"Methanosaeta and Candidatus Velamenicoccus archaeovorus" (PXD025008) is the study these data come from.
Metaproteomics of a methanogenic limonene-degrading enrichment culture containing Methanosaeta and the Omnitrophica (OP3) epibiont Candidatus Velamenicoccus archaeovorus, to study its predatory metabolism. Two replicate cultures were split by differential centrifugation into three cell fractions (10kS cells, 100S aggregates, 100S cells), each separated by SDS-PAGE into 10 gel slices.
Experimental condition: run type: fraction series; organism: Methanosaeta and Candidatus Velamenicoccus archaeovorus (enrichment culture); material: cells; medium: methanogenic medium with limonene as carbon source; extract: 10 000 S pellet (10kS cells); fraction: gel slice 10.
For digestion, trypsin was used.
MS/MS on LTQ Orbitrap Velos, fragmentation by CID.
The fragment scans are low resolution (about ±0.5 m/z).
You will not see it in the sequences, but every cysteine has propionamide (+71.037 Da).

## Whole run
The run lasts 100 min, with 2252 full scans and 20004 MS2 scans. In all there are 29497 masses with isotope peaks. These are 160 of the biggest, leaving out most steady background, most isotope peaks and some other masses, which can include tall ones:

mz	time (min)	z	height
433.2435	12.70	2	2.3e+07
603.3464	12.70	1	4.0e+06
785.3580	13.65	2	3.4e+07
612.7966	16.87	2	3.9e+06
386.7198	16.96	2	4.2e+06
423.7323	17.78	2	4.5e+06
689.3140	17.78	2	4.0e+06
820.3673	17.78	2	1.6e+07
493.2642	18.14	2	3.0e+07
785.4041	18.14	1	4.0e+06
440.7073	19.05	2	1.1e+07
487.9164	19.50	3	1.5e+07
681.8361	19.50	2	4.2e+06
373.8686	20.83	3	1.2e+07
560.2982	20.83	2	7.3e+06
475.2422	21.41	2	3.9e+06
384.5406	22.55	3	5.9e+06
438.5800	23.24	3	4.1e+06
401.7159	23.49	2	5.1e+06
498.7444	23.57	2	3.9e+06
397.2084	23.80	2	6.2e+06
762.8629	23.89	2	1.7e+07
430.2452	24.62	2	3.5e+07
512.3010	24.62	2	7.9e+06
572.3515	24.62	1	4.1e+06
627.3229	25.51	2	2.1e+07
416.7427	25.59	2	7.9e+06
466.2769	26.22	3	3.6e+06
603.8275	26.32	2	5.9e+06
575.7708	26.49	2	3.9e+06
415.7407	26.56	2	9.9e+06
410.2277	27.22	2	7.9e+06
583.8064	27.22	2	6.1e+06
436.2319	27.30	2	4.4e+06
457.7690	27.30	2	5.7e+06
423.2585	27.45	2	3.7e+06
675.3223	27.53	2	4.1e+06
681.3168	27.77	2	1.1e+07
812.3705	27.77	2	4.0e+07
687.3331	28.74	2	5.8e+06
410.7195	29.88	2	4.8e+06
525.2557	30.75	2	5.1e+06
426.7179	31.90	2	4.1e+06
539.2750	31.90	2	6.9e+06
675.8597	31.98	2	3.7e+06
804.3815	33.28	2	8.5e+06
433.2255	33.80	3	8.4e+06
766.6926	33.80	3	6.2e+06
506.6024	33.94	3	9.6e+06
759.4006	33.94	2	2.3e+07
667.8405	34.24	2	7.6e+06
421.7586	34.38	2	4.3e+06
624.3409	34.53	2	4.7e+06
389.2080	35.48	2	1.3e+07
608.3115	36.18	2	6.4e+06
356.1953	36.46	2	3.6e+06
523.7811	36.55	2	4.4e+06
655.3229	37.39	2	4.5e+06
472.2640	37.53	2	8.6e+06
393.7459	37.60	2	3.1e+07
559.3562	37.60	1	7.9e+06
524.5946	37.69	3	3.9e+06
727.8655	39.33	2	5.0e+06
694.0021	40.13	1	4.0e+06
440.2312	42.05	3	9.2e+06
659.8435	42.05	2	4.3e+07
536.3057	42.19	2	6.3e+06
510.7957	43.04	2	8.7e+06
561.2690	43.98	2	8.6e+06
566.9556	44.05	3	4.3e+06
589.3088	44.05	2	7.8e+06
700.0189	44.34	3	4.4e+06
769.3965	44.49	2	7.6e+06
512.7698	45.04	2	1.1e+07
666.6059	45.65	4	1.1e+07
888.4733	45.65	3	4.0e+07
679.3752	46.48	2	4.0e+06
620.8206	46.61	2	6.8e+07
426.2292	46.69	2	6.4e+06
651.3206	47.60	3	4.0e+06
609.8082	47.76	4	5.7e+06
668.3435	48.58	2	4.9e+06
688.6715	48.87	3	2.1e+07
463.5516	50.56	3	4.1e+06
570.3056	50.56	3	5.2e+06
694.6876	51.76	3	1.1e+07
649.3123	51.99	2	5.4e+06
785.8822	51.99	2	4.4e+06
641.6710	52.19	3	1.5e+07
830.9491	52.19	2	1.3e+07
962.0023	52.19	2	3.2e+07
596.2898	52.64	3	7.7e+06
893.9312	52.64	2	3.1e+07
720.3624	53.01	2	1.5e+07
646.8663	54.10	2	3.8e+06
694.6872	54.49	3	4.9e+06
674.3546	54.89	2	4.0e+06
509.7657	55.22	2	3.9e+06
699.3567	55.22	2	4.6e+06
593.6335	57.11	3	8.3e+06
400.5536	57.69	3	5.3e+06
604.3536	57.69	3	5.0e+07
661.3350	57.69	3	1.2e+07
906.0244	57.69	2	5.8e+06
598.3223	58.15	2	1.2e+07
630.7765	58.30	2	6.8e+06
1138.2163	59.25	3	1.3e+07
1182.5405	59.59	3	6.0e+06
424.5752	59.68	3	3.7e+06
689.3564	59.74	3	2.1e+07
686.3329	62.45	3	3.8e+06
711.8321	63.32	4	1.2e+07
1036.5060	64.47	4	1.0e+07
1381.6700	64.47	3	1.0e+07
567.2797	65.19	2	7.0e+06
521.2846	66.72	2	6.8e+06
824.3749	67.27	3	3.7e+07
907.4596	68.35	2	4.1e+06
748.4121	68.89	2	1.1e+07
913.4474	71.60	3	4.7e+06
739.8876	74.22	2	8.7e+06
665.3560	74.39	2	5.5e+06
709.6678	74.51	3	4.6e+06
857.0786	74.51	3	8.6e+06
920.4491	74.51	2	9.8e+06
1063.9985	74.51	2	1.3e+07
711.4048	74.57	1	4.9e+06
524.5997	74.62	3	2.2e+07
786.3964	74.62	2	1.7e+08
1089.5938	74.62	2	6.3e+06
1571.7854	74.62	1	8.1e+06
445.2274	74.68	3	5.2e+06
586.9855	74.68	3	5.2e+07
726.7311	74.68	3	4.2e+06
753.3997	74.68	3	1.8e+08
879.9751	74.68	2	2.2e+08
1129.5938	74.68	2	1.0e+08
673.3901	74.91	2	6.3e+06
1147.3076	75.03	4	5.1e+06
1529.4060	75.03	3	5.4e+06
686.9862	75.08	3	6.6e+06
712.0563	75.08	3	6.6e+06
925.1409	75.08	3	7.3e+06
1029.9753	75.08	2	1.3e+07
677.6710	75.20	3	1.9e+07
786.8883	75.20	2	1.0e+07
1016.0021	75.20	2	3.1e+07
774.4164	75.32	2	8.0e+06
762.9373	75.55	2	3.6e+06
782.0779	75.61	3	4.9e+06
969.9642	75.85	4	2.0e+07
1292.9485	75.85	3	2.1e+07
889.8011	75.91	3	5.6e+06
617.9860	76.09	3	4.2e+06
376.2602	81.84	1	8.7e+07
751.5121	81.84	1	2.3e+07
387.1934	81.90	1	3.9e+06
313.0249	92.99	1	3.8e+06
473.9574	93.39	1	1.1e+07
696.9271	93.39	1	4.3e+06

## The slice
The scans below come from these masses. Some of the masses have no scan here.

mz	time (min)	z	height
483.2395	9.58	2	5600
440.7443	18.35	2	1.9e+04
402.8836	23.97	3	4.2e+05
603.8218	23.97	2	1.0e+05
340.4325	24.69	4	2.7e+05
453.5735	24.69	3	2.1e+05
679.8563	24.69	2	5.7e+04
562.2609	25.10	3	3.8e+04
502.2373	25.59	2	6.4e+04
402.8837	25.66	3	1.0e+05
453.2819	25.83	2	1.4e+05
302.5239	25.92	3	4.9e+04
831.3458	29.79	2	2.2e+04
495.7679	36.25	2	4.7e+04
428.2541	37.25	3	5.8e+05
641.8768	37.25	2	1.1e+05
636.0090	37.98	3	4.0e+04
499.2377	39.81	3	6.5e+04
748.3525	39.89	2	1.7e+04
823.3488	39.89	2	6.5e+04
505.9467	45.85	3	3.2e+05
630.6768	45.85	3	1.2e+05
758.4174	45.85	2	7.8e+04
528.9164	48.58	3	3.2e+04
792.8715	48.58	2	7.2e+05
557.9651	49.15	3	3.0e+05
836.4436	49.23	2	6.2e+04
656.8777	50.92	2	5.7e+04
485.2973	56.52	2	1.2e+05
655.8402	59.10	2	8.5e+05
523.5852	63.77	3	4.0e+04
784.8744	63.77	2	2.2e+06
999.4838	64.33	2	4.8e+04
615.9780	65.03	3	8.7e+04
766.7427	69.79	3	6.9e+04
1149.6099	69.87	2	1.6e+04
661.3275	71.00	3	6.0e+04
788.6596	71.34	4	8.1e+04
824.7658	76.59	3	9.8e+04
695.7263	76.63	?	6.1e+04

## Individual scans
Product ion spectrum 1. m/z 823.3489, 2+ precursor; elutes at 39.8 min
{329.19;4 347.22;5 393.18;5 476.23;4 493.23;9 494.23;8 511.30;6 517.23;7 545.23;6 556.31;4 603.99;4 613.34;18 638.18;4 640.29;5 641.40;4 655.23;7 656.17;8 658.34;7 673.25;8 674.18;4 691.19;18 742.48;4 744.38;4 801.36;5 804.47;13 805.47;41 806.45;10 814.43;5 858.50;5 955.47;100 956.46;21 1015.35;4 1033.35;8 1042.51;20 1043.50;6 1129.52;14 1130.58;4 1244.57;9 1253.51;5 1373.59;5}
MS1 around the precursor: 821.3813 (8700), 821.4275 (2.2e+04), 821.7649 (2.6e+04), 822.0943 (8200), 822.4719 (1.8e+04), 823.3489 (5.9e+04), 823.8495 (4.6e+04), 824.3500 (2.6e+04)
Possible peptides:
1. SGQEDSSPGGMGYFAR (99%)
Peak assignments: y9 = 955.47; y9 iso1 = 956.46; y10 = 1042.51; b7 = 691.19; y5 = 613.34; y11 = 1129.52; y12 = 1244.57; b11 = 1033.35; b7-H2O = 673.25; b5 = 517.23; y10 iso1 = 1043.50; y3 = 393.18; b13 = 1253.51; y7 = 801.36; y13 = 1373.59; p-H2O++ = 814.43; y8 = 858.50; y11 iso1 = 1130.58; b11-H2O = 1015.35; y6 = 744.38; y4 = 556.31; y14-H2O++ = 742.48

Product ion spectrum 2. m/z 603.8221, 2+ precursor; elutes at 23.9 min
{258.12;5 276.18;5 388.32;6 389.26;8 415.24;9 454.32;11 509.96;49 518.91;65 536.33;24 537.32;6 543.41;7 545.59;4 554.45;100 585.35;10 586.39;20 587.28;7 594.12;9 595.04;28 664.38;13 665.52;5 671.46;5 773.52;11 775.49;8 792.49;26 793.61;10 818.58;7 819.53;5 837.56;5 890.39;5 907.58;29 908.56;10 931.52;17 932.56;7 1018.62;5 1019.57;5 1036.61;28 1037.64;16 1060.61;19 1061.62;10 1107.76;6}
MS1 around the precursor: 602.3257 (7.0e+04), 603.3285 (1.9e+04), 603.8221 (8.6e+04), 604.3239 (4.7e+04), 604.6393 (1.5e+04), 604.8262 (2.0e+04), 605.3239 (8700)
Possible peptides:
1. VAEDQKFLEK (99%)
Peak assignments: y9++ = 554.45; y8++ = 518.91; y8-H2O++ = 509.96; y7 = 907.58; p-H2O++ = 595.04; y8 = 1036.61; y6 = 792.49; y4 = 536.33; b9 = 1060.61; b8 = 931.52; y8 iso1 = 1037.64; y5 = 664.38; y7++ = 454.32; b9 iso1 = 1061.62; y6 iso1 = 793.61; y7 iso1 = 908.56; b4 = 415.24; y6-NH3 = 775.49; y3 = 389.26; b5 = 543.41; b7 = 818.58; b8 iso1 = 932.56; y4 iso1 = 537.32; y9 = 1107.76; y2 = 276.18; b6 = 671.46; y8-NH3 = 1019.57; y5 iso1 = 665.52; y2-H2O = 258.12; y8-H2O = 1018.62

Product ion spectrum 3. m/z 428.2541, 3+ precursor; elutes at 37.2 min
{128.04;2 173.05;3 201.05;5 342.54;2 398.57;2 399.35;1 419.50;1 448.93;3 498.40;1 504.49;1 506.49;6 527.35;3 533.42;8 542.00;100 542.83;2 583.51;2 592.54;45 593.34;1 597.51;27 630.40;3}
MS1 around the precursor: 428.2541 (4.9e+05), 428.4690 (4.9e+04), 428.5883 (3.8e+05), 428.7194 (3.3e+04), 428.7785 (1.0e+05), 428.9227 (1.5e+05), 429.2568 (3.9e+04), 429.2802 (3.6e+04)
Possible peptides:
1. VTADVLGGIRGPK (99%)
Peak assignments: y11++ = 542.00; y12++ = 592.54; y10++ = 506.49; b2 = 201.05; a2 = 173.05; y9++ = 448.93; y12-H2O++ = 583.51

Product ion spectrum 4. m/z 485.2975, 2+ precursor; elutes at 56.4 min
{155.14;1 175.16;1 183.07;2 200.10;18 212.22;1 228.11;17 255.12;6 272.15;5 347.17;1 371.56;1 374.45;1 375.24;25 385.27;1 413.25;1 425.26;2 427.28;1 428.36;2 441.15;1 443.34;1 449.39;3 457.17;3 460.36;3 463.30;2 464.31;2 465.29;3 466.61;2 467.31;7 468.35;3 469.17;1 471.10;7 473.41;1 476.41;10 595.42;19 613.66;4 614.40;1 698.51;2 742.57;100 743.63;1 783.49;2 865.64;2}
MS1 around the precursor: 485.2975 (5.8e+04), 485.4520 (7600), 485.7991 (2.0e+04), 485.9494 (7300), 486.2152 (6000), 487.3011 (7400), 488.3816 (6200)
Possible peptides:
1. NIFLPLPR (99%)
Peak assignments: y6 = 742.57; b3 = 375.24; y5 = 595.42; a2 = 200.10; b2 = 228.11; p-H2O++ = 476.41; y2-NH3 = 255.12; y2 = 272.15; y4-NH3 = 465.29; a4 = 460.36; y3 = 385.27; y6 iso1 = 743.63; y1 = 175.16

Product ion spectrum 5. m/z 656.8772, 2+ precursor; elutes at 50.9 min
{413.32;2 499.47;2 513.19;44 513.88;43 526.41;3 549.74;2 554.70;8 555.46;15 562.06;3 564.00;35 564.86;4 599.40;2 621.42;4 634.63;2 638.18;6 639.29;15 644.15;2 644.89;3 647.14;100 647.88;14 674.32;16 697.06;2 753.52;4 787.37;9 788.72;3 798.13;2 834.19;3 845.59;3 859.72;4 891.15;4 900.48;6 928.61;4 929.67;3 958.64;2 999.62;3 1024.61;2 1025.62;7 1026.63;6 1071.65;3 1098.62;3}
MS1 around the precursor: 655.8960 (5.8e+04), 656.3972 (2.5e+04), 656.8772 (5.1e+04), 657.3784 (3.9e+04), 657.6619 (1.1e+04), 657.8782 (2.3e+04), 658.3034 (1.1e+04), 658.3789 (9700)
Possible peptides:
1. TIVVILPDTGER (90%)
Peak assignments: y6 = 674.32; b6 = 639.29; p-H2O++ = 647.88; y7 = 787.37; y8 = 900.48; b6-H2O = 621.42; y10 = 1098.62; b5 = 526.41; y9 = 999.62; b4 = 413.32

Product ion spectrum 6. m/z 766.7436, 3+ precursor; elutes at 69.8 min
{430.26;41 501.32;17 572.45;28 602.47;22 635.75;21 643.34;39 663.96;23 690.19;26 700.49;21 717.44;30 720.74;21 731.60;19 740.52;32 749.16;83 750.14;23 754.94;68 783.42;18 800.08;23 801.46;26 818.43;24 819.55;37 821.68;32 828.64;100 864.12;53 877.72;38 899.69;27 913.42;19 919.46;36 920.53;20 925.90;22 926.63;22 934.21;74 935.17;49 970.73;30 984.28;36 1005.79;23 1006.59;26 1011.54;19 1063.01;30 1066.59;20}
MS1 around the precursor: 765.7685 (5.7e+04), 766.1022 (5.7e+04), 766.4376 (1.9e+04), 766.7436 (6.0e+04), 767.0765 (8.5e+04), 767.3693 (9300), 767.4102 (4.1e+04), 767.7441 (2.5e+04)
Possible peptides:
1. VIIFVAGTGNPYFTTDTAAALR (99%)
Peak assignments: y16++ = 828.64; y14++ = 749.16; y17++ = 864.12; y4 = 430.26; b6 = 643.34; y9 = 919.46; b19++ = 970.73; y7 = 717.44; b21++ = 1063.01; b5 = 572.45; b17++ = 899.69; b8 = 801.46; y8 = 818.43; y12++ = 663.96; y15++ = 800.08; y6 = 602.47; b7 = 700.49; y13++ = 720.74; y10 = 1066.59; y9 iso1 = 920.53; y18++ = 913.42; b8-H2O = 783.42; y5 = 501.32

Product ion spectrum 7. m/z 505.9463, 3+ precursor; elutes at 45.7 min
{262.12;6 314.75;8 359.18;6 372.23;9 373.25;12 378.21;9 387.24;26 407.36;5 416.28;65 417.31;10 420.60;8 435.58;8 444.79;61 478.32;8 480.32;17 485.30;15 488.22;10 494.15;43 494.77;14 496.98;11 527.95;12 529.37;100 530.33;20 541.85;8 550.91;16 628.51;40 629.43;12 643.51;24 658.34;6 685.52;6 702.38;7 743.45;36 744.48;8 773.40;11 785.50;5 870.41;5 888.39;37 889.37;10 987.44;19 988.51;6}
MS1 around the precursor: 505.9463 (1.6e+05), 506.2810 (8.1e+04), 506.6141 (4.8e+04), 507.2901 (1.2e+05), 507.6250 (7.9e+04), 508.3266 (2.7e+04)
Possible peptides:
1. TEKLDDADVIGVIK (99%)
Peak assignments: y5 = 529.37; y4 = 416.28; b8++ = 444.79; b9++ = 494.15; y6 = 628.51; b8 = 888.39; y7 = 743.45; b7++ = 387.24; y12++ = 643.51; y5 iso1 = 530.33; b9 = 987.44; b10++ = 550.91; b9-H2O++ = 485.30; y6 iso1 = 629.43; b7 = 773.40; b8 iso1 = 889.37; y4 iso1 = 417.31; y7++ = 372.23; b7-H2O++ = 378.21; y6++ = 314.75; y7 iso1 = 744.48; b10-H2O++ = 541.85; b6 = 702.38; b9 iso1 = 988.51; b13++ = 685.52; b8-H2O = 870.41

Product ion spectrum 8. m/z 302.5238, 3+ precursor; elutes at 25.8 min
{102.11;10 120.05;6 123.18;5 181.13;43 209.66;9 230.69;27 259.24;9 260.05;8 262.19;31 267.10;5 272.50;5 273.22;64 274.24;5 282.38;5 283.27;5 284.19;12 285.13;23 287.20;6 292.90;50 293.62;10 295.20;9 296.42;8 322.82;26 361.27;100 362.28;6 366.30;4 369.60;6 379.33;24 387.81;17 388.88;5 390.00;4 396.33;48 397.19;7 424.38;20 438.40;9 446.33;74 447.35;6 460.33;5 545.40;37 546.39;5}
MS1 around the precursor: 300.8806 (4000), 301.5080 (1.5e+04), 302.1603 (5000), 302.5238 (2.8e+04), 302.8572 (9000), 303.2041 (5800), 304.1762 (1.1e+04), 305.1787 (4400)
Possible peptides:
1. KFGIVVSR (99%)
Peak assignments: y3 = 361.27; b4 = 446.33; b5++ = 273.22; y3++ = 181.13; b5 = 545.40; y2 = 262.19; y4++ = 230.69; b6++ = 322.82; b2-NH3 = 259.24; F immonium = 120.05; b4 iso1 = 447.35; y3 iso1 = 362.28; y5++ = 287.20; b5 iso1 = 546.39; y4 = 460.33; b7++ = 366.30

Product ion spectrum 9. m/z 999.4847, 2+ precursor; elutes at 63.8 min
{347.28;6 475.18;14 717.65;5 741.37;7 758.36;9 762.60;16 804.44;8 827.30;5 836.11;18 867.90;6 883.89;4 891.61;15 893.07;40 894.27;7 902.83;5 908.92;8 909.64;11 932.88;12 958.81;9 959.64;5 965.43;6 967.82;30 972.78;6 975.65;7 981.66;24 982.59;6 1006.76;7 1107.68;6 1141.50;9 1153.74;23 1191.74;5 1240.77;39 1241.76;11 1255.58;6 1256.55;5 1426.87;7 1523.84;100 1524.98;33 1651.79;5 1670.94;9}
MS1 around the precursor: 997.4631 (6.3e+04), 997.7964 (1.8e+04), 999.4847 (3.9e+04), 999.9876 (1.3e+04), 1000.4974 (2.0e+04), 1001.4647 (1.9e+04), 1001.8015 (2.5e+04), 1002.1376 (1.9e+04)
Possible peptides:
1. NVNM(ox)PWSFDSSGSILTVK (99%)
Peak assignments: y14 = 1523.84; y16++ = 893.07; y12 = 1240.77; y14 iso1 = 1524.98; y11 = 1153.74; y15++ = 836.11; y14++ = 762.60; y9 = 891.61; b4 = 475.18; y12 iso1 = 1241.76; y15 = 1670.94; b6 = 758.36; y8 = 804.44; y13 = 1426.87; b8-NH3 = 975.65; b6-NH3 = 741.37; y10 = 1006.76; y3 = 347.28; b9 = 1107.68; y7 = 717.65; b15 = 1651.79

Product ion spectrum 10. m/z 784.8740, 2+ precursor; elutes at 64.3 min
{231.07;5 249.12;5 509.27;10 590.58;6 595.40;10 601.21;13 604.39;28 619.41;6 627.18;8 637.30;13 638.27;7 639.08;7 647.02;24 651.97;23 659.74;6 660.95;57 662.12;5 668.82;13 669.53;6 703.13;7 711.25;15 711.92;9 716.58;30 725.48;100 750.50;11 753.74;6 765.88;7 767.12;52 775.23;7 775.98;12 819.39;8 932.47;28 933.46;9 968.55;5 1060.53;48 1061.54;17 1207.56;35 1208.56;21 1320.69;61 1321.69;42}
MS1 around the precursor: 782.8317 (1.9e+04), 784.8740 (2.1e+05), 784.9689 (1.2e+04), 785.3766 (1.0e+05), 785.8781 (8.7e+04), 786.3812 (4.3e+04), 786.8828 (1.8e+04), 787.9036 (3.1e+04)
Possible peptides:
1. AHTAGYSMLQFIET (99%)
Peak assignments: b13++ = 725.48; b12 = 1320.69; b12++ = 660.95; b10 = 1060.53; b12 iso1 = 1321.69; b11 = 1207.56; b9 = 932.47; b11++ = 604.39; b12-H2O++ = 651.97; b11 iso1 = 1208.56; b10 iso1 = 1061.54; y5 = 637.30; b6 = 601.21; p-H2O++ = 775.98; y6 = 750.50; y4 = 509.27; b9 iso1 = 933.46; b8 = 819.39; y5 iso1 = 638.27; y5-H2O = 619.41; y8 = 968.55; y2-H2O = 231.07; y2 = 249.12

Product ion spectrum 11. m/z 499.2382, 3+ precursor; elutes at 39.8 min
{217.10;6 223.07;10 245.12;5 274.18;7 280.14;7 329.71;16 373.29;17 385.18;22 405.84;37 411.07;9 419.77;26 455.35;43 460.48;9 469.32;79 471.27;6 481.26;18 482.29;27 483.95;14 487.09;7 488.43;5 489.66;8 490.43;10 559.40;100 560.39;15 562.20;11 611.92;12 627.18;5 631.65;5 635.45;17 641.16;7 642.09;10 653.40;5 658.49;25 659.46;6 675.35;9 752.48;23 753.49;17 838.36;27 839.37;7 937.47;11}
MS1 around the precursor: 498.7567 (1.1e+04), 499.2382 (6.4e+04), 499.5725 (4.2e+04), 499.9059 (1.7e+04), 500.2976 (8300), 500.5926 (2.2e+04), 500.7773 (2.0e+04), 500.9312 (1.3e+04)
Possible peptides:
1. DYHQMYVGEVVR (90%)
Peak assignments: y5 = 559.40; b7++ = 469.32; b6 = 838.36; b6++ = 419.77; y6 = 658.49; y3 = 373.29; y6++ = 329.71; y5 iso1 = 560.39; b10++ = 611.92; b7 = 937.47; b9++ = 562.20; b7-H2O++ = 460.48; b5 = 675.35; b6 iso1 = 839.37; y5++ = 280.14; y2 = 274.18; y6 iso1 = 659.46

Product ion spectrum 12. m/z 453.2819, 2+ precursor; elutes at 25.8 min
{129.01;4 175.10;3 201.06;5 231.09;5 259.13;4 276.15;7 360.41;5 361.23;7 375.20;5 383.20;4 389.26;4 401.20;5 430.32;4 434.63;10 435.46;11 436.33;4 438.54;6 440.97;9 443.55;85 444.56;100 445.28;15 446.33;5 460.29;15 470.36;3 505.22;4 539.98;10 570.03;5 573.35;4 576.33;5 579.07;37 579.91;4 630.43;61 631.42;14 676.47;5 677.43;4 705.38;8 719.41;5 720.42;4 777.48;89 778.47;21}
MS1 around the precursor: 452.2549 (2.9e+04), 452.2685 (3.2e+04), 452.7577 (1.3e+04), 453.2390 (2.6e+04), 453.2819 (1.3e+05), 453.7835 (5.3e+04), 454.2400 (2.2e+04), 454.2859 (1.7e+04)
Same neutral mass as scan 8, in a different charge state and at about the same time. Shared peaks include scan 8's b4, y3 and y4.
Possible peptides:
1. KFGIVVSR (99%)
Peak assignments: p-H2O++ = 444.56; y7 = 777.48; y6 = 630.43; y7 iso1 = 778.47; y4 = 460.29; y6 iso1 = 631.42; y3 = 361.23; b2 = 276.15; b4 = 446.33; y5 = 573.35; b2-NH3 = 259.13; y7++ = 389.26; y1 = 175.10

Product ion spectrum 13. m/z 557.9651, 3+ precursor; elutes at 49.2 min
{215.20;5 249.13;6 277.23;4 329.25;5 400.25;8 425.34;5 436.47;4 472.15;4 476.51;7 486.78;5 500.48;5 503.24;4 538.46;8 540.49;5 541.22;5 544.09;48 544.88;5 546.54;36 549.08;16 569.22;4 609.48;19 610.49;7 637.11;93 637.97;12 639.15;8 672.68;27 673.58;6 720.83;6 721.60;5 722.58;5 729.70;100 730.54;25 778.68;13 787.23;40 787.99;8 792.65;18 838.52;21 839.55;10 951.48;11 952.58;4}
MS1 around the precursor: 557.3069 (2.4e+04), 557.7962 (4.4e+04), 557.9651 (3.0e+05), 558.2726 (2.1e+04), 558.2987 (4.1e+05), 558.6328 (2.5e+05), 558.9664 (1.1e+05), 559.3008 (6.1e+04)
Possible peptides:
1. VDNAWSQIDVQLKR (99%)
Peak assignments: y12++ = 729.70; y10++ = 637.11; y9++ = 544.09; y13++ = 787.23; y11++ = 672.68; b4 = 400.25; y12+++ = 486.78; y8++ = 500.48; b2 = 215.20; b3 = 329.25; y7++ = 436.47; b5-NH3 = 569.22

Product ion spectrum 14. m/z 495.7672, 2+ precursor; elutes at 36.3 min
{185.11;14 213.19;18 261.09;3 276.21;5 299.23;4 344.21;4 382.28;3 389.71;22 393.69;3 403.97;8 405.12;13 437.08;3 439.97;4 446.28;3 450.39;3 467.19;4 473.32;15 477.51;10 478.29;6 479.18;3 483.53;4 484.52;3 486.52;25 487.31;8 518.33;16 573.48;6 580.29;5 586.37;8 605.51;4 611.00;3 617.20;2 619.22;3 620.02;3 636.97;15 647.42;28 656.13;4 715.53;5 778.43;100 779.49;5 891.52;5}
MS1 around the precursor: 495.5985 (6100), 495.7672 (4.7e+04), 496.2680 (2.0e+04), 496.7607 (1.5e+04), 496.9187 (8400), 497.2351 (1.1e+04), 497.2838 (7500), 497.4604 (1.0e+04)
Possible peptides:
1. VLMEIETR (99%)
Peak assignments: y6 = 778.43; y5 = 647.42; y6++ = 389.71; b2 = 213.19; y4 = 518.33; b4 = 473.32; a2 = 185.11; y3 = 405.12; b5 = 586.37; y6 iso1 = 779.49; y7 = 891.52; b6 = 715.53; y2 = 276.21; b3 = 344.21; y7++ = 446.28

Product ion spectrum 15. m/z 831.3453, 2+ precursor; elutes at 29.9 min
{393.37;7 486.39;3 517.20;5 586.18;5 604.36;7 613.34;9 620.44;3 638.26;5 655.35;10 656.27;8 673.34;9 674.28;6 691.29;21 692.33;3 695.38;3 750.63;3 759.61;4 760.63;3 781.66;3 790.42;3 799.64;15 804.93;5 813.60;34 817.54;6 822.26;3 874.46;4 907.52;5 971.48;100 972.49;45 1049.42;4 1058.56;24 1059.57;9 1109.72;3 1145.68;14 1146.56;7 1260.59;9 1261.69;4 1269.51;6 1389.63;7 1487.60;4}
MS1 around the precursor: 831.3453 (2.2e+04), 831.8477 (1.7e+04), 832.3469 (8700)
Against scan 1, the neutral mass is about 15.99 Da heavier. The peaks in common include scan 1's b5, b7, y3 and y5. Shifted by that mass: scan 1's b11 to 1049.42, b13 to 1269.51, y7 to 817.54, y9 to 971.48, y10 to 1058.56.
Possible peptides:
1. SGQEDSSPGGM(ox)GYFAR (99%)
Peak assignments: y9 = 971.48; y9 iso1 = 972.49; y10 = 1058.56; b7 = 691.29; y11 = 1145.68; y5 = 613.34; b7-H2O = 673.34; y10 iso1 = 1059.57; y12 = 1260.59; y3 = 393.37; b6 = 604.36; y13 = 1389.63; y11 iso1 = 1146.56; y7 = 817.54; b13 = 1269.51; b6-H2O = 586.18; b5 = 517.20; b11 = 1049.42; b15 = 1487.60; y12 iso1 = 1261.69; y14++ = 759.61; y13++ = 695.38; b7 iso1 = 692.33; y9++ = 486.39

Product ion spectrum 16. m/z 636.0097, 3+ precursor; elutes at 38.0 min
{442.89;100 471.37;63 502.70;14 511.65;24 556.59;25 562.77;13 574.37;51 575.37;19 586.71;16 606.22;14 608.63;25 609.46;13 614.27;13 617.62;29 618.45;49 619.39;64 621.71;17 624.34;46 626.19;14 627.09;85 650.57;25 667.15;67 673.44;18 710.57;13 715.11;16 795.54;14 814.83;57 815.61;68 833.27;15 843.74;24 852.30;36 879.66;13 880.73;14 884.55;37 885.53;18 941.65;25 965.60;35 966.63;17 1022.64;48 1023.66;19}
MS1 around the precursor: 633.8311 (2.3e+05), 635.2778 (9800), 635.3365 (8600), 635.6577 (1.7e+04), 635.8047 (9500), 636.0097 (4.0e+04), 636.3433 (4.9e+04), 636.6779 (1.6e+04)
Possible peptides:
1. KLYGM(ox)SVGLGPNVSSPVGK (99%)
Peak assignments: y9++ = 442.89; b13++ = 667.15; y10++ = 471.37; y6 = 574.37; b10 = 1022.64; y9 = 884.55; b17++ = 852.30; b9 = 965.60; b12++ = 617.62; y12++ = 556.59; y10 = 941.65; b10 iso1 = 1023.66; y6 iso1 = 575.37; y9 iso1 = 885.53; y7 = 673.44; b9 iso1 = 966.63; y17++ = 833.27; b7 = 795.54; b18++ or y18-H2O++ = 880.73; y13++ = 606.22; b14++ = 710.57

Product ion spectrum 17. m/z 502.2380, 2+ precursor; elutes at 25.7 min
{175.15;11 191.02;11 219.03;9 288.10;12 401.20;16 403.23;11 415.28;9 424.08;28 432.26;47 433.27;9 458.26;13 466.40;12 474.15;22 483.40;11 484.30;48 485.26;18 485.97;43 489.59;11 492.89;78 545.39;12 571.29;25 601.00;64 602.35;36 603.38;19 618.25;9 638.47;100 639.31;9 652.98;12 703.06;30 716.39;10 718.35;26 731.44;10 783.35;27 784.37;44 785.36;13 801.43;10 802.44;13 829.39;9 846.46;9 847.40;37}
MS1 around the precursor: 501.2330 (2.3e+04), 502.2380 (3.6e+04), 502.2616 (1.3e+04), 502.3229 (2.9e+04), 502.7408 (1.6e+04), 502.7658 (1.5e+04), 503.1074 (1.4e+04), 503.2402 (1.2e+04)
Possible peptides:
1. GVEDEADIR (99%)
Peak assignments: p-H2O++ = 492.89; y7 = 847.40; y6 = 718.35; y4 = 474.15; b4 = 401.20; y2 = 288.10; y1 = 175.15; y3 = 403.23; b7 = 716.39; b8 = 829.39

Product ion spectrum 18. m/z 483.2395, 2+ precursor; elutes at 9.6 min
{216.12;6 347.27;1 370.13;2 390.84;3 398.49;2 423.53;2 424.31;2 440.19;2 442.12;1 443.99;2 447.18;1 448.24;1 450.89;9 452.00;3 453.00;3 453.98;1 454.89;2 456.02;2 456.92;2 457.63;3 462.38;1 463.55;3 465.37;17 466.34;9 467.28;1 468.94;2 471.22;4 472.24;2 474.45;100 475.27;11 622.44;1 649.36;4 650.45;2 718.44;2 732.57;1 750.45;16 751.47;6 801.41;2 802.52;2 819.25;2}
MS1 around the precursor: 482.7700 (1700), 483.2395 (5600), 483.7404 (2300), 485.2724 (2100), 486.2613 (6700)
Possible peptides:
1. TNTCQSLK (99%)
Peak assignments: p-H2O++ = 474.45; y6 = 750.45; y4 = 475.27; b2 = 216.12; y6 iso1 = 751.47; y5 = 649.36; b7 = 819.25; y5 iso1 = 650.45; y3 = 347.27

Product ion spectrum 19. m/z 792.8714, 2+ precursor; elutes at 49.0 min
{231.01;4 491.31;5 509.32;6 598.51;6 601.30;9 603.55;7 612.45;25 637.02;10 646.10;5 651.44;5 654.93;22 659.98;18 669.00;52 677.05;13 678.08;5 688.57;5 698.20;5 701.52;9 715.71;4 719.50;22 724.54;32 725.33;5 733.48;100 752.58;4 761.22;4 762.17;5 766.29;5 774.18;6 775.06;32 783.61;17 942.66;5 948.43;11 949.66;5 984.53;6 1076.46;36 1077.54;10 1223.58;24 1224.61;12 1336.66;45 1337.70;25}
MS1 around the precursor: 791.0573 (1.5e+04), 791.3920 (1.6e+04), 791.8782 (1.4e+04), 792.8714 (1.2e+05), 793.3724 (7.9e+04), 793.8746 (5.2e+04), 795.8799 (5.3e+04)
Relative to scan 10, the neutral mass is about 15.99 Da heavier. The peaks in common include scan 10's b6 and y4. Moved by the same mass, divided by the ion's charge: scan 10's b9 to 948.43, b10 to 1076.46, b11 to 1223.58, b11++ to 612.45, b12 to 1336.66.
Possible peptides:
1. AHTAGYSM(ox)LQFIET (99%)
Peak assignments: b13++ = 733.48; b12++ = 669.00; b12 = 1336.66; b10 = 1076.46; b13-H2O++ = 724.54; b11++ = 612.45; b12 iso1 = 1337.70; b11 = 1223.58; b12-H2O++ = 659.98; p-H2O++ = 783.61; b11 iso1 = 1224.61; b9 = 948.43; b10 iso1 = 1077.54; b6 = 601.30; y8 = 984.53; y4 = 509.32; y4-H2O = 491.31

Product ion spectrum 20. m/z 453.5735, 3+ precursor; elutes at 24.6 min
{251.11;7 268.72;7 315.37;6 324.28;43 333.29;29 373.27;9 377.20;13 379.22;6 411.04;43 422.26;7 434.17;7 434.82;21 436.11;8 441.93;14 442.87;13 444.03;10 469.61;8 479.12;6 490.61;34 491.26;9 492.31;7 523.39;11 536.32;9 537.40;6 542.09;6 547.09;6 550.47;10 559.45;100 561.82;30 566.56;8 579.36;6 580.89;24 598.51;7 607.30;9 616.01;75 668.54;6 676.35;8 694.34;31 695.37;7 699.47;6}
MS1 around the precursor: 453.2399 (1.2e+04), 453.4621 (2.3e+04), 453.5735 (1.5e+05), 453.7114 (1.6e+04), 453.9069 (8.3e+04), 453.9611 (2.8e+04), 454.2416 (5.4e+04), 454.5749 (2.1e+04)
Possible peptides:
1. GAIHLSDENFKK (99%)
Peak assignments: y9++ = 559.45; y10++ = 616.01; y10+++ = 411.04; y8++ = 490.61; b7 = 694.34; y5++ = 333.29; y9-H2O++ = 550.47; y4 = 536.32; y9+++ = 373.27; b7-H2O = 676.35; y3 = 422.26; y7++ = 434.17; y4++ = 268.72; b7 iso1 = 695.37; b4 = 379.22; b6 = 579.36

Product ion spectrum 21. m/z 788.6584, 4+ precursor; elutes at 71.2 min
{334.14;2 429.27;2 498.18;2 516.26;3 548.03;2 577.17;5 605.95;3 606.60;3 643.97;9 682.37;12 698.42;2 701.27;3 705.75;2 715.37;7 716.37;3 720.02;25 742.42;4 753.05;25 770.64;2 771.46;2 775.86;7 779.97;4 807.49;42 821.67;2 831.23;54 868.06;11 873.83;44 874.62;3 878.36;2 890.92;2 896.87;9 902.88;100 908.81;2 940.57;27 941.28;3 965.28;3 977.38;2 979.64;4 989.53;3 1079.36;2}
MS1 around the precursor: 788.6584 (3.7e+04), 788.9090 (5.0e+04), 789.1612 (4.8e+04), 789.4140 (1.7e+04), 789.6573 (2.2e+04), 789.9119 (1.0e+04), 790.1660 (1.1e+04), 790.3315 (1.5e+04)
Possible peptides:
1. EGFLSQAYVLDISSPGLDRPLATAGDFRR (90%)
Peak assignments: y25+++ = 902.88; y23+++ = 831.23; y24+++ = 873.83; y22+++ = 807.49; y26+++ = 940.57; y21+++ = 753.05; y20+++ = 720.02; y19+++ = 682.37; y18+++ = 643.97; y25-H2O+++ or y25-NH3+++ = 896.87; b7-H2O = 715.37; y16+++ = 577.17; y18++ = 965.28; b5-H2O = 516.26; b9-H2O = 977.38; y17++ = 908.81; b8-H2O = 878.36; b3 = 334.14

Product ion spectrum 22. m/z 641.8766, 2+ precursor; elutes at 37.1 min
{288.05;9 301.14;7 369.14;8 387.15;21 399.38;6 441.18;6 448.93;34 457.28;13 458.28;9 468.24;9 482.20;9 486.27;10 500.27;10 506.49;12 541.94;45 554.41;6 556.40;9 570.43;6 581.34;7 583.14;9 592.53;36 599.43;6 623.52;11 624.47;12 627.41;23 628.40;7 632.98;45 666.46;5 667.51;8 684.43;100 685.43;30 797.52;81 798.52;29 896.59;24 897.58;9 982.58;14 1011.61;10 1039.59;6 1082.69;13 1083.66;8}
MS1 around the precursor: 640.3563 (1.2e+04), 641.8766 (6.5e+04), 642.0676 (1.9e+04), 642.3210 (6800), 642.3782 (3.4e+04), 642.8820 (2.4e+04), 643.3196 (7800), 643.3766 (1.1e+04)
The same neutral mass as scan 3, at another charge and at about the same time. Shared peaks include that scan's y9++, y10++, y11++ and y12++.
Possible peptides:
1. VTADVLGGIRGPK (99%)
Peak assignments: y7 = 684.43; y8 = 797.52; p-H2O++ = 632.98; y11++ = 541.94; y12++ = 592.53; y9++ = 448.93; y7 iso1 = 685.43; y8 iso1 = 798.52; y9 = 896.59; y6 = 627.41; b4 = 387.15; b10 = 982.58; y11 = 1082.69; y4 = 457.28; y10++ = 506.49; y10 = 1011.61; b5 = 486.27; y9 iso1 = 897.58; b5-H2O = 468.24; y11 iso1 = 1083.66; b4-H2O = 369.14; y3 = 301.14; b6-H2O = 581.34; b6 = 599.43; y5 = 570.43; b11 = 1039.59; y8++ = 399.38; y7-H2O = 666.46

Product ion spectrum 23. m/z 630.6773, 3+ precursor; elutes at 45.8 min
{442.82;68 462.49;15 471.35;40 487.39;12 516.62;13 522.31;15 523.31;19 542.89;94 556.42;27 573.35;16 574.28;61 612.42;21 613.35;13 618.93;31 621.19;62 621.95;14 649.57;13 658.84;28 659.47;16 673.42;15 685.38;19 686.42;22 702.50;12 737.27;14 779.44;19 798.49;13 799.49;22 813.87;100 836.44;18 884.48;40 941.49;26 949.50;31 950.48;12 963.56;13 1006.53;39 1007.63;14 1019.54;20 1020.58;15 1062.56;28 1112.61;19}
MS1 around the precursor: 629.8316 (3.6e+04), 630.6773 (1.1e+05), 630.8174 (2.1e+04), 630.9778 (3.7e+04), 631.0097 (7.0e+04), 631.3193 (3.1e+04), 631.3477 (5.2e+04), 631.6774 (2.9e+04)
Compared with scan 16, this peptide measures about 16.00 Da lighter. Shared peaks include scan 16's y6, y7, y9, y9++, y10, y10++ and y12++. Shifted by that mass, divided by the ion's charge: that scan's b7 to 779.44, b9 to 949.50, b10 to 1006.53, b13++ to 658.84, b14++ to 702.50.
Possible peptides:
1. KLYGMSVGLGPNVSSPVGK (99%)
Peak assignments: y9++ = 442.82; y6 = 574.28; y10++ = 471.35; y9 = 884.48; b10 = 1006.53; b9 = 949.50; b13++ = 658.84; y12++ = 556.42; y10 = 941.49; b7 = 779.44; b8 = 836.44; y7 = 673.42; b10 iso1 = 1007.63; y14++ = 649.57; b14++ = 702.50; y5 = 487.39; b9 iso1 = 950.48

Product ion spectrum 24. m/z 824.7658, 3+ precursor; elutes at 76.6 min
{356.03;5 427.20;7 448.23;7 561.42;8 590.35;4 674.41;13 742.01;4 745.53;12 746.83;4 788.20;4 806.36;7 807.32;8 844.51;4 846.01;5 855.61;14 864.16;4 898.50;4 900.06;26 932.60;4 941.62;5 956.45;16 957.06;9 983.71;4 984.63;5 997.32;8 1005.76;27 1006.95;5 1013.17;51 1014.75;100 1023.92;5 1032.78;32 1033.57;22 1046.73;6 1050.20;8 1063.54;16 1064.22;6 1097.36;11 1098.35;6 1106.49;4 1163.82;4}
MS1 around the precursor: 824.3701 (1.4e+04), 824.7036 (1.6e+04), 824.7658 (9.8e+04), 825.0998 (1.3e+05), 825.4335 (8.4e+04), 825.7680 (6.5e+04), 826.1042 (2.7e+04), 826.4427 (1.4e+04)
Possible peptides:
1. EMLAPTAAIVGMGLADSVALITDGR (90%)
Peak assignments: y21++ = 1014.75; b21++ = 1013.17; y21-H2O++ = 1005.76; b19++ = 900.06; b22++ = 1063.54; b20++ = 956.45; b18-H2O++ = 855.61; y6 = 674.41; y7 = 745.53; y5 = 561.42; y22++ = 1050.20; y4 = 448.23; b4-H2O = 427.20; y10 = 1046.73; y16++ = 788.20; b9 = 898.50

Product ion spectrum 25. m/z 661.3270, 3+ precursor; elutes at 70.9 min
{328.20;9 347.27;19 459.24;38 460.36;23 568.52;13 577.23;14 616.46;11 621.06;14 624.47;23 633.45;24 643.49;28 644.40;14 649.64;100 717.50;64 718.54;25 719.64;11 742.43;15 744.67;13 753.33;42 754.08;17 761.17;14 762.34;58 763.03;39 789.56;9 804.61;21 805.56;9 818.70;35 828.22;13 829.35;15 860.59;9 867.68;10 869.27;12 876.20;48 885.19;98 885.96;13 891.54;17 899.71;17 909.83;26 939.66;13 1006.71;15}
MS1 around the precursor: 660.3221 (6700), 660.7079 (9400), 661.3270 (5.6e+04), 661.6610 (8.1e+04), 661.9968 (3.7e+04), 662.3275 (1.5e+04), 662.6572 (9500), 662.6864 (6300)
Against scan 9, the neutral mass is about 16.00 Da lighter. The peaks in common include that scan's y3, y7, y8, y9 and y10. Shifted by that mass, divided by the ion's charge: that scan's b4 to 459.24, b6 to 742.43, y15++ to 828.22, y16++ to 885.19.
Possible peptides:
1. NVNMPWSFDSSGSILTVK (99%)
Peak assignments: y16++ = 885.19; y7 = 717.50; b4 = 459.24; b15++ = 818.70; y6-NH3 = 643.49; y7 iso1 = 718.54; b11++ = 633.45; y4 = 460.36; b11-H2O++ = 624.47; y8 = 804.61; y3 = 347.27; y9 = 891.54; b7 = 829.35; y10 = 1006.71; b6 = 742.43; y12++ = 621.06; y6-NH3 iso1 = 644.40; y11++ = 577.23; y15++ = 828.22; y11-H2O++ = 568.52; b16++ = 869.27; b3 = 328.20; y8 iso1 = 805.56

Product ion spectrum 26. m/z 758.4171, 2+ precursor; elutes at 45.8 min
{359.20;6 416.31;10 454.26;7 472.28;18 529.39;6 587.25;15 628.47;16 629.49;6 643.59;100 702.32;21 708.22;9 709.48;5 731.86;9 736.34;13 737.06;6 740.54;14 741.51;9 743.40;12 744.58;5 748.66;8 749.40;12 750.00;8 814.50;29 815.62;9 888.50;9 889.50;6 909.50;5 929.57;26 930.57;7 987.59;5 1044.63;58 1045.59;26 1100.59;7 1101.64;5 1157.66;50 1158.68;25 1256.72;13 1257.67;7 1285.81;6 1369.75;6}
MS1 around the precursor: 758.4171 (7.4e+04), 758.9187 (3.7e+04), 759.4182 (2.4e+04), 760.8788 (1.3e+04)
The same neutral mass as scan 7, in a different charge state and at about the same time. Shared peaks include that scan's b6, b8, b9, y4, y5, y6, y7 and y12++.
Possible peptides:
1. TEKLDDADVIGVIK (99%)
Peak assignments: y12++ = 643.59; y10 = 1044.63; y11 = 1157.66; y8 = 814.50; y10 iso1 = 1045.59; y9 = 929.57; y11 iso1 = 1158.68; b6 = 702.32; b4 = 472.28; y6 = 628.47; b5 = 587.25; b12 = 1256.72; y7 = 743.40; p-H2O++ = 749.40; y4 = 416.31; y13++ = 708.22; y8 iso1 = 815.62; b8 = 888.50; y9 iso1 = 930.57; b4-H2O = 454.26; b10 = 1100.59; b12 iso1 = 1257.67; b8 iso1 = 889.50; b13 = 1369.75; y5 = 529.39; y6 iso1 = 629.49; y12 = 1285.81; b10 iso1 = 1101.64; y7 iso1 = 744.58; b9 = 987.59

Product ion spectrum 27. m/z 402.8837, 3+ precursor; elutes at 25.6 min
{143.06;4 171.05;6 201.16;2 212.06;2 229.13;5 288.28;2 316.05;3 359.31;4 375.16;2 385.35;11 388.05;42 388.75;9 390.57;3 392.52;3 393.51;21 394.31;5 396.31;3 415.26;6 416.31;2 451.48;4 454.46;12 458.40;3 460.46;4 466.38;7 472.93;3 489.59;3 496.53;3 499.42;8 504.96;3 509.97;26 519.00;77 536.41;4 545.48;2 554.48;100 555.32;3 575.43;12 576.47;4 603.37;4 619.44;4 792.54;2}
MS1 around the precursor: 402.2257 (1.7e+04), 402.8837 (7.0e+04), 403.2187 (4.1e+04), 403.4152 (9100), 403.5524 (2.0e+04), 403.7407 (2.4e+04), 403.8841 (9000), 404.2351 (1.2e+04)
Same neutral mass as scan 2, in a different charge state, but 2 min later. Recurring here: scan 2's b4, y4, y6, y7++, y8++ and y9++.
Possible peptides:
1. VAEDQKFLEK (99%)
Peak assignments: y9++ = 554.48; y8++ = 519.00; y8-H2O++ = 509.97; y7++ = 454.46; b8++ = 466.38; b4 = 415.26; b2 = 171.05; a2 = 143.06; y4 = 536.41; b4 iso1 = 416.31; y6 = 792.54

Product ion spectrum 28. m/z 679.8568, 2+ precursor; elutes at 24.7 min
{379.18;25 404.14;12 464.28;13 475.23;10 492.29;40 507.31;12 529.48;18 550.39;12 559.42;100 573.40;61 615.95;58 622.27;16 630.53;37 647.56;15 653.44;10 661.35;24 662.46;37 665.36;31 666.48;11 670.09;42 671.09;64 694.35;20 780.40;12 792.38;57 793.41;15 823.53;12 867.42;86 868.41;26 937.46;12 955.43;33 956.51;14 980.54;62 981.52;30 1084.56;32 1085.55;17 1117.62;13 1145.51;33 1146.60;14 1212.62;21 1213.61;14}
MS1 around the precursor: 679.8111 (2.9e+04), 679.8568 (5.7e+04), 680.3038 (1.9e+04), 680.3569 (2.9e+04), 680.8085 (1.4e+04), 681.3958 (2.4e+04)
The same neutral mass as scan 20, at another charge and at about the same time. Shared peaks include scan 20's b4, b7, y9++ and y10++.
Possible peptides:
1. GAIHLSDENFKK (99%)
Peak assignments: y9++ = 559.42; y7 = 867.42; p-H2O++ = 671.09; y8 = 980.54; y10++ = 615.95; b5 = 492.29; b10 = 1084.56; y5 = 665.36; y8 iso1 = 981.52; y7 iso1 = 868.41; b4 = 379.18; b11 = 1212.62; b7 = 694.35; b10 iso1 = 1085.55; y9 = 1117.62; a5 = 464.28; b9 = 937.46; y6 = 780.40; b8 = 823.53; y9-H2O++ = 550.39; y5 iso1 = 666.48; b5-NH3 = 475.23

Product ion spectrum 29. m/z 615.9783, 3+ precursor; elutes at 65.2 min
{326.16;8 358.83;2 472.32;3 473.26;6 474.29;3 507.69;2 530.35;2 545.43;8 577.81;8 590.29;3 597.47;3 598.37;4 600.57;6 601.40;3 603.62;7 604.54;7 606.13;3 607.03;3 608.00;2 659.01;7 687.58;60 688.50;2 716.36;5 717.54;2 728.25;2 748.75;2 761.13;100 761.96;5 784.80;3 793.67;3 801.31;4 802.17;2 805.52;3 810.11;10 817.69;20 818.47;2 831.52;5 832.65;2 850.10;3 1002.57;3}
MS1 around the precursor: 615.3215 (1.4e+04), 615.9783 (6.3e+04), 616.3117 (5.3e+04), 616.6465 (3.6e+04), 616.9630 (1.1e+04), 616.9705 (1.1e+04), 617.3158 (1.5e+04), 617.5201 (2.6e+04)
Possible peptides:
1. DPIFGVQFHPESIMTK (90%)
Peak assignments: y13++ = 761.13; y12++ = 687.58; y14++ = 817.69; y15+++ = 577.81; b3 = 326.16; y11++ = 659.01; b4 = 473.26; y7 = 805.52; b5 = 530.35

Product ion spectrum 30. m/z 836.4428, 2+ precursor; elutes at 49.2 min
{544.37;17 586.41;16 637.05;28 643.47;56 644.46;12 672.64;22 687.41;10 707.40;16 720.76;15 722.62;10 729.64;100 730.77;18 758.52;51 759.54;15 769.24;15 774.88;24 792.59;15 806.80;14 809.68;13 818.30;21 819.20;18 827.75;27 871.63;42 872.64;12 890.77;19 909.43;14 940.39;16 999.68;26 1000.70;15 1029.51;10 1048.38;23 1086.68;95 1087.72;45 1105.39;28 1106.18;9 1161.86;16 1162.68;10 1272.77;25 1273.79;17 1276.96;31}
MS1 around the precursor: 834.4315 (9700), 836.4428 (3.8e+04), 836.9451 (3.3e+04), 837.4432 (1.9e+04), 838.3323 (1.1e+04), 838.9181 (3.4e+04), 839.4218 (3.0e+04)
The same neutral mass as scan 13, in a different charge state and at about the same time. Shared peaks include scan 13's y10++, y11++ and y12++.
Possible peptides:
1. VDNAWSQIDVQLKR (99%)
Peak assignments: y12++ = 729.64; y9 = 1086.68; y5 = 643.47; y6 = 758.52; y9 iso1 = 1087.72; y7 = 871.63; y10++ = 637.05; p-H2O++ = 827.75; y8 = 999.68; y10 = 1272.77; y11++ = 672.64; y10 iso1 = 1273.79; y4 = 544.37; b5 = 586.41; y6 iso1 = 759.54; y8 iso1 = 1000.70; y7 iso1 = 872.64; y5 iso1 = 644.46; b9 = 1029.51

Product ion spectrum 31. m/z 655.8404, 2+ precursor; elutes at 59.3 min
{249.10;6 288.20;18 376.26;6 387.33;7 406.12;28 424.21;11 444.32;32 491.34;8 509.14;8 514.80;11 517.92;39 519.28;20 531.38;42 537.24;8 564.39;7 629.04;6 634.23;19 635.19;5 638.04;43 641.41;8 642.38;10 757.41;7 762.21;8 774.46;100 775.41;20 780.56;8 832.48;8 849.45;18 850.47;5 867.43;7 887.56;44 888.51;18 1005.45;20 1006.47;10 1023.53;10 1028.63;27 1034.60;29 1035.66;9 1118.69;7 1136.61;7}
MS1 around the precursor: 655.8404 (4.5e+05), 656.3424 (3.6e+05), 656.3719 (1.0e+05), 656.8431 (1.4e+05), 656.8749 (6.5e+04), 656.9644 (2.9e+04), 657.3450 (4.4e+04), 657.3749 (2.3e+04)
Possible peptides:
1. EFFLDQSGVIR (99%)
Peak assignments: y7 = 774.46; y8 = 887.56; y5 = 531.38; y9++ = 517.92; y4 = 444.32; y9 = 1034.60; b3-H2O = 406.12; b4-H2O = 519.28; b9-H2O = 1005.45; y7 iso1 = 775.41; b5-H2O = 634.23; y8 iso1 = 888.51; b7-H2O = 849.45; y2 = 288.20; b3 = 424.21; y6-NH3 = 642.38; b9 = 1023.53; y9 iso1 = 1035.66; b4 = 537.24; y6-H2O = 641.41; b6 = 780.56; b7 = 867.43; b10-H2O = 1118.69; b10 = 1136.61; y7-NH3 = 757.41; y3 = 387.33; a2 = 249.10; b5-H2O iso1 = 635.19

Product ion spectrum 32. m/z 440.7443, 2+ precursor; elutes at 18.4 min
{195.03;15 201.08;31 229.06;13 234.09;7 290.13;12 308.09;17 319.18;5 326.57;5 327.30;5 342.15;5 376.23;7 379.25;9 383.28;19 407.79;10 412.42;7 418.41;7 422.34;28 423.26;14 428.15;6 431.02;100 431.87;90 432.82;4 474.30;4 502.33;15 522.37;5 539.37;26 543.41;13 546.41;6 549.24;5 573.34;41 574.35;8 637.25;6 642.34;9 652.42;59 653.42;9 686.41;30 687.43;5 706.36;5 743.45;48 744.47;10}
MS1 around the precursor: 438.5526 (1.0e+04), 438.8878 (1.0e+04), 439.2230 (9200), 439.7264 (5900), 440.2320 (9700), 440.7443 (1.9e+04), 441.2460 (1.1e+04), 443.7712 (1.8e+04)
Possible peptides:
1. HGIAPMVR (99%)
Peak assignments: y7 = 743.45; y5 = 573.34; y6 = 686.41; b3 = 308.09; b2 = 195.03; y4 = 502.33; b3-H2O = 290.13; y7 iso1 = 744.47; b4 = 379.25; y5 iso1 = 574.35; y6 iso1 = 687.43; b7 = 706.36

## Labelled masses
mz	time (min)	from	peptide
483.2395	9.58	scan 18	TNTCQSLK
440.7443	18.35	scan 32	HGIAPMVR
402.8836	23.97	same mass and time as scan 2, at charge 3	VAEDQKFLEK
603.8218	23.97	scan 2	VAEDQKFLEK
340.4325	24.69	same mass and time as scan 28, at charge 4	GAIHLSDENFKK
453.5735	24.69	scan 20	GAIHLSDENFKK
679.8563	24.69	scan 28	GAIHLSDENFKK
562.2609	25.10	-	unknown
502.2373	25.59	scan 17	GVEDEADIR
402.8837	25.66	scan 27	VAEDQKFLEK
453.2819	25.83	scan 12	KFGIVVSR
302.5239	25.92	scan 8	KFGIVVSR
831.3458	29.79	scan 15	SGQEDSSPGGM(ox)GYFAR
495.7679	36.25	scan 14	VLMEIETR
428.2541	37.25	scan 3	VTADVLGGIRGPK
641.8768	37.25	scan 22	VTADVLGGIRGPK
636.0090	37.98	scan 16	KLYGM(ox)SVGLGPNVSSPVGK
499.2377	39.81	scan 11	DYHQMYVGEVVR
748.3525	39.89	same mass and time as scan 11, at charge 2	DYHQMYVGEVVR
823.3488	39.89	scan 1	SGQEDSSPGGMGYFAR
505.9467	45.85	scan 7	TEKLDDADVIGVIK
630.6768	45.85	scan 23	KLYGMSVGLGPNVSSPVGK
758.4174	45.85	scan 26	TEKLDDADVIGVIK
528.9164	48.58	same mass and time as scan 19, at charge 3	AHTAGYSM(ox)LQFIET
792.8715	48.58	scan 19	AHTAGYSM(ox)LQFIET
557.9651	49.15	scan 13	VDNAWSQIDVQLKR
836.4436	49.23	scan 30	VDNAWSQIDVQLKR
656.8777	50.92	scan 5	TIVVILPDTGER
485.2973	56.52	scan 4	NIFLPLPR
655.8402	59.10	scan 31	EFFLDQSGVIR
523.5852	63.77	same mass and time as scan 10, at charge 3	AHTAGYSMLQFIET
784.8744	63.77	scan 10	AHTAGYSMLQFIET
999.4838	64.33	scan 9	NVNM(ox)PWSFDSSGSILTVK
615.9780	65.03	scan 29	DPIFGVQFHPESIMTK
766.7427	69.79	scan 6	VIIFVAGTGNPYFTTDTAAALR
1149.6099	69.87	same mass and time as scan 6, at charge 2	VIIFVAGTGNPYFTTDTAAALR
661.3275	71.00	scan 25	NVNMPWSFDSSGSILTVK
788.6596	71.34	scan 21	EGFLSQAYVLDISSPGLDRPLATAGDFRR
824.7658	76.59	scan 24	EMLAPTAAIVGMGLADSVALITDGR
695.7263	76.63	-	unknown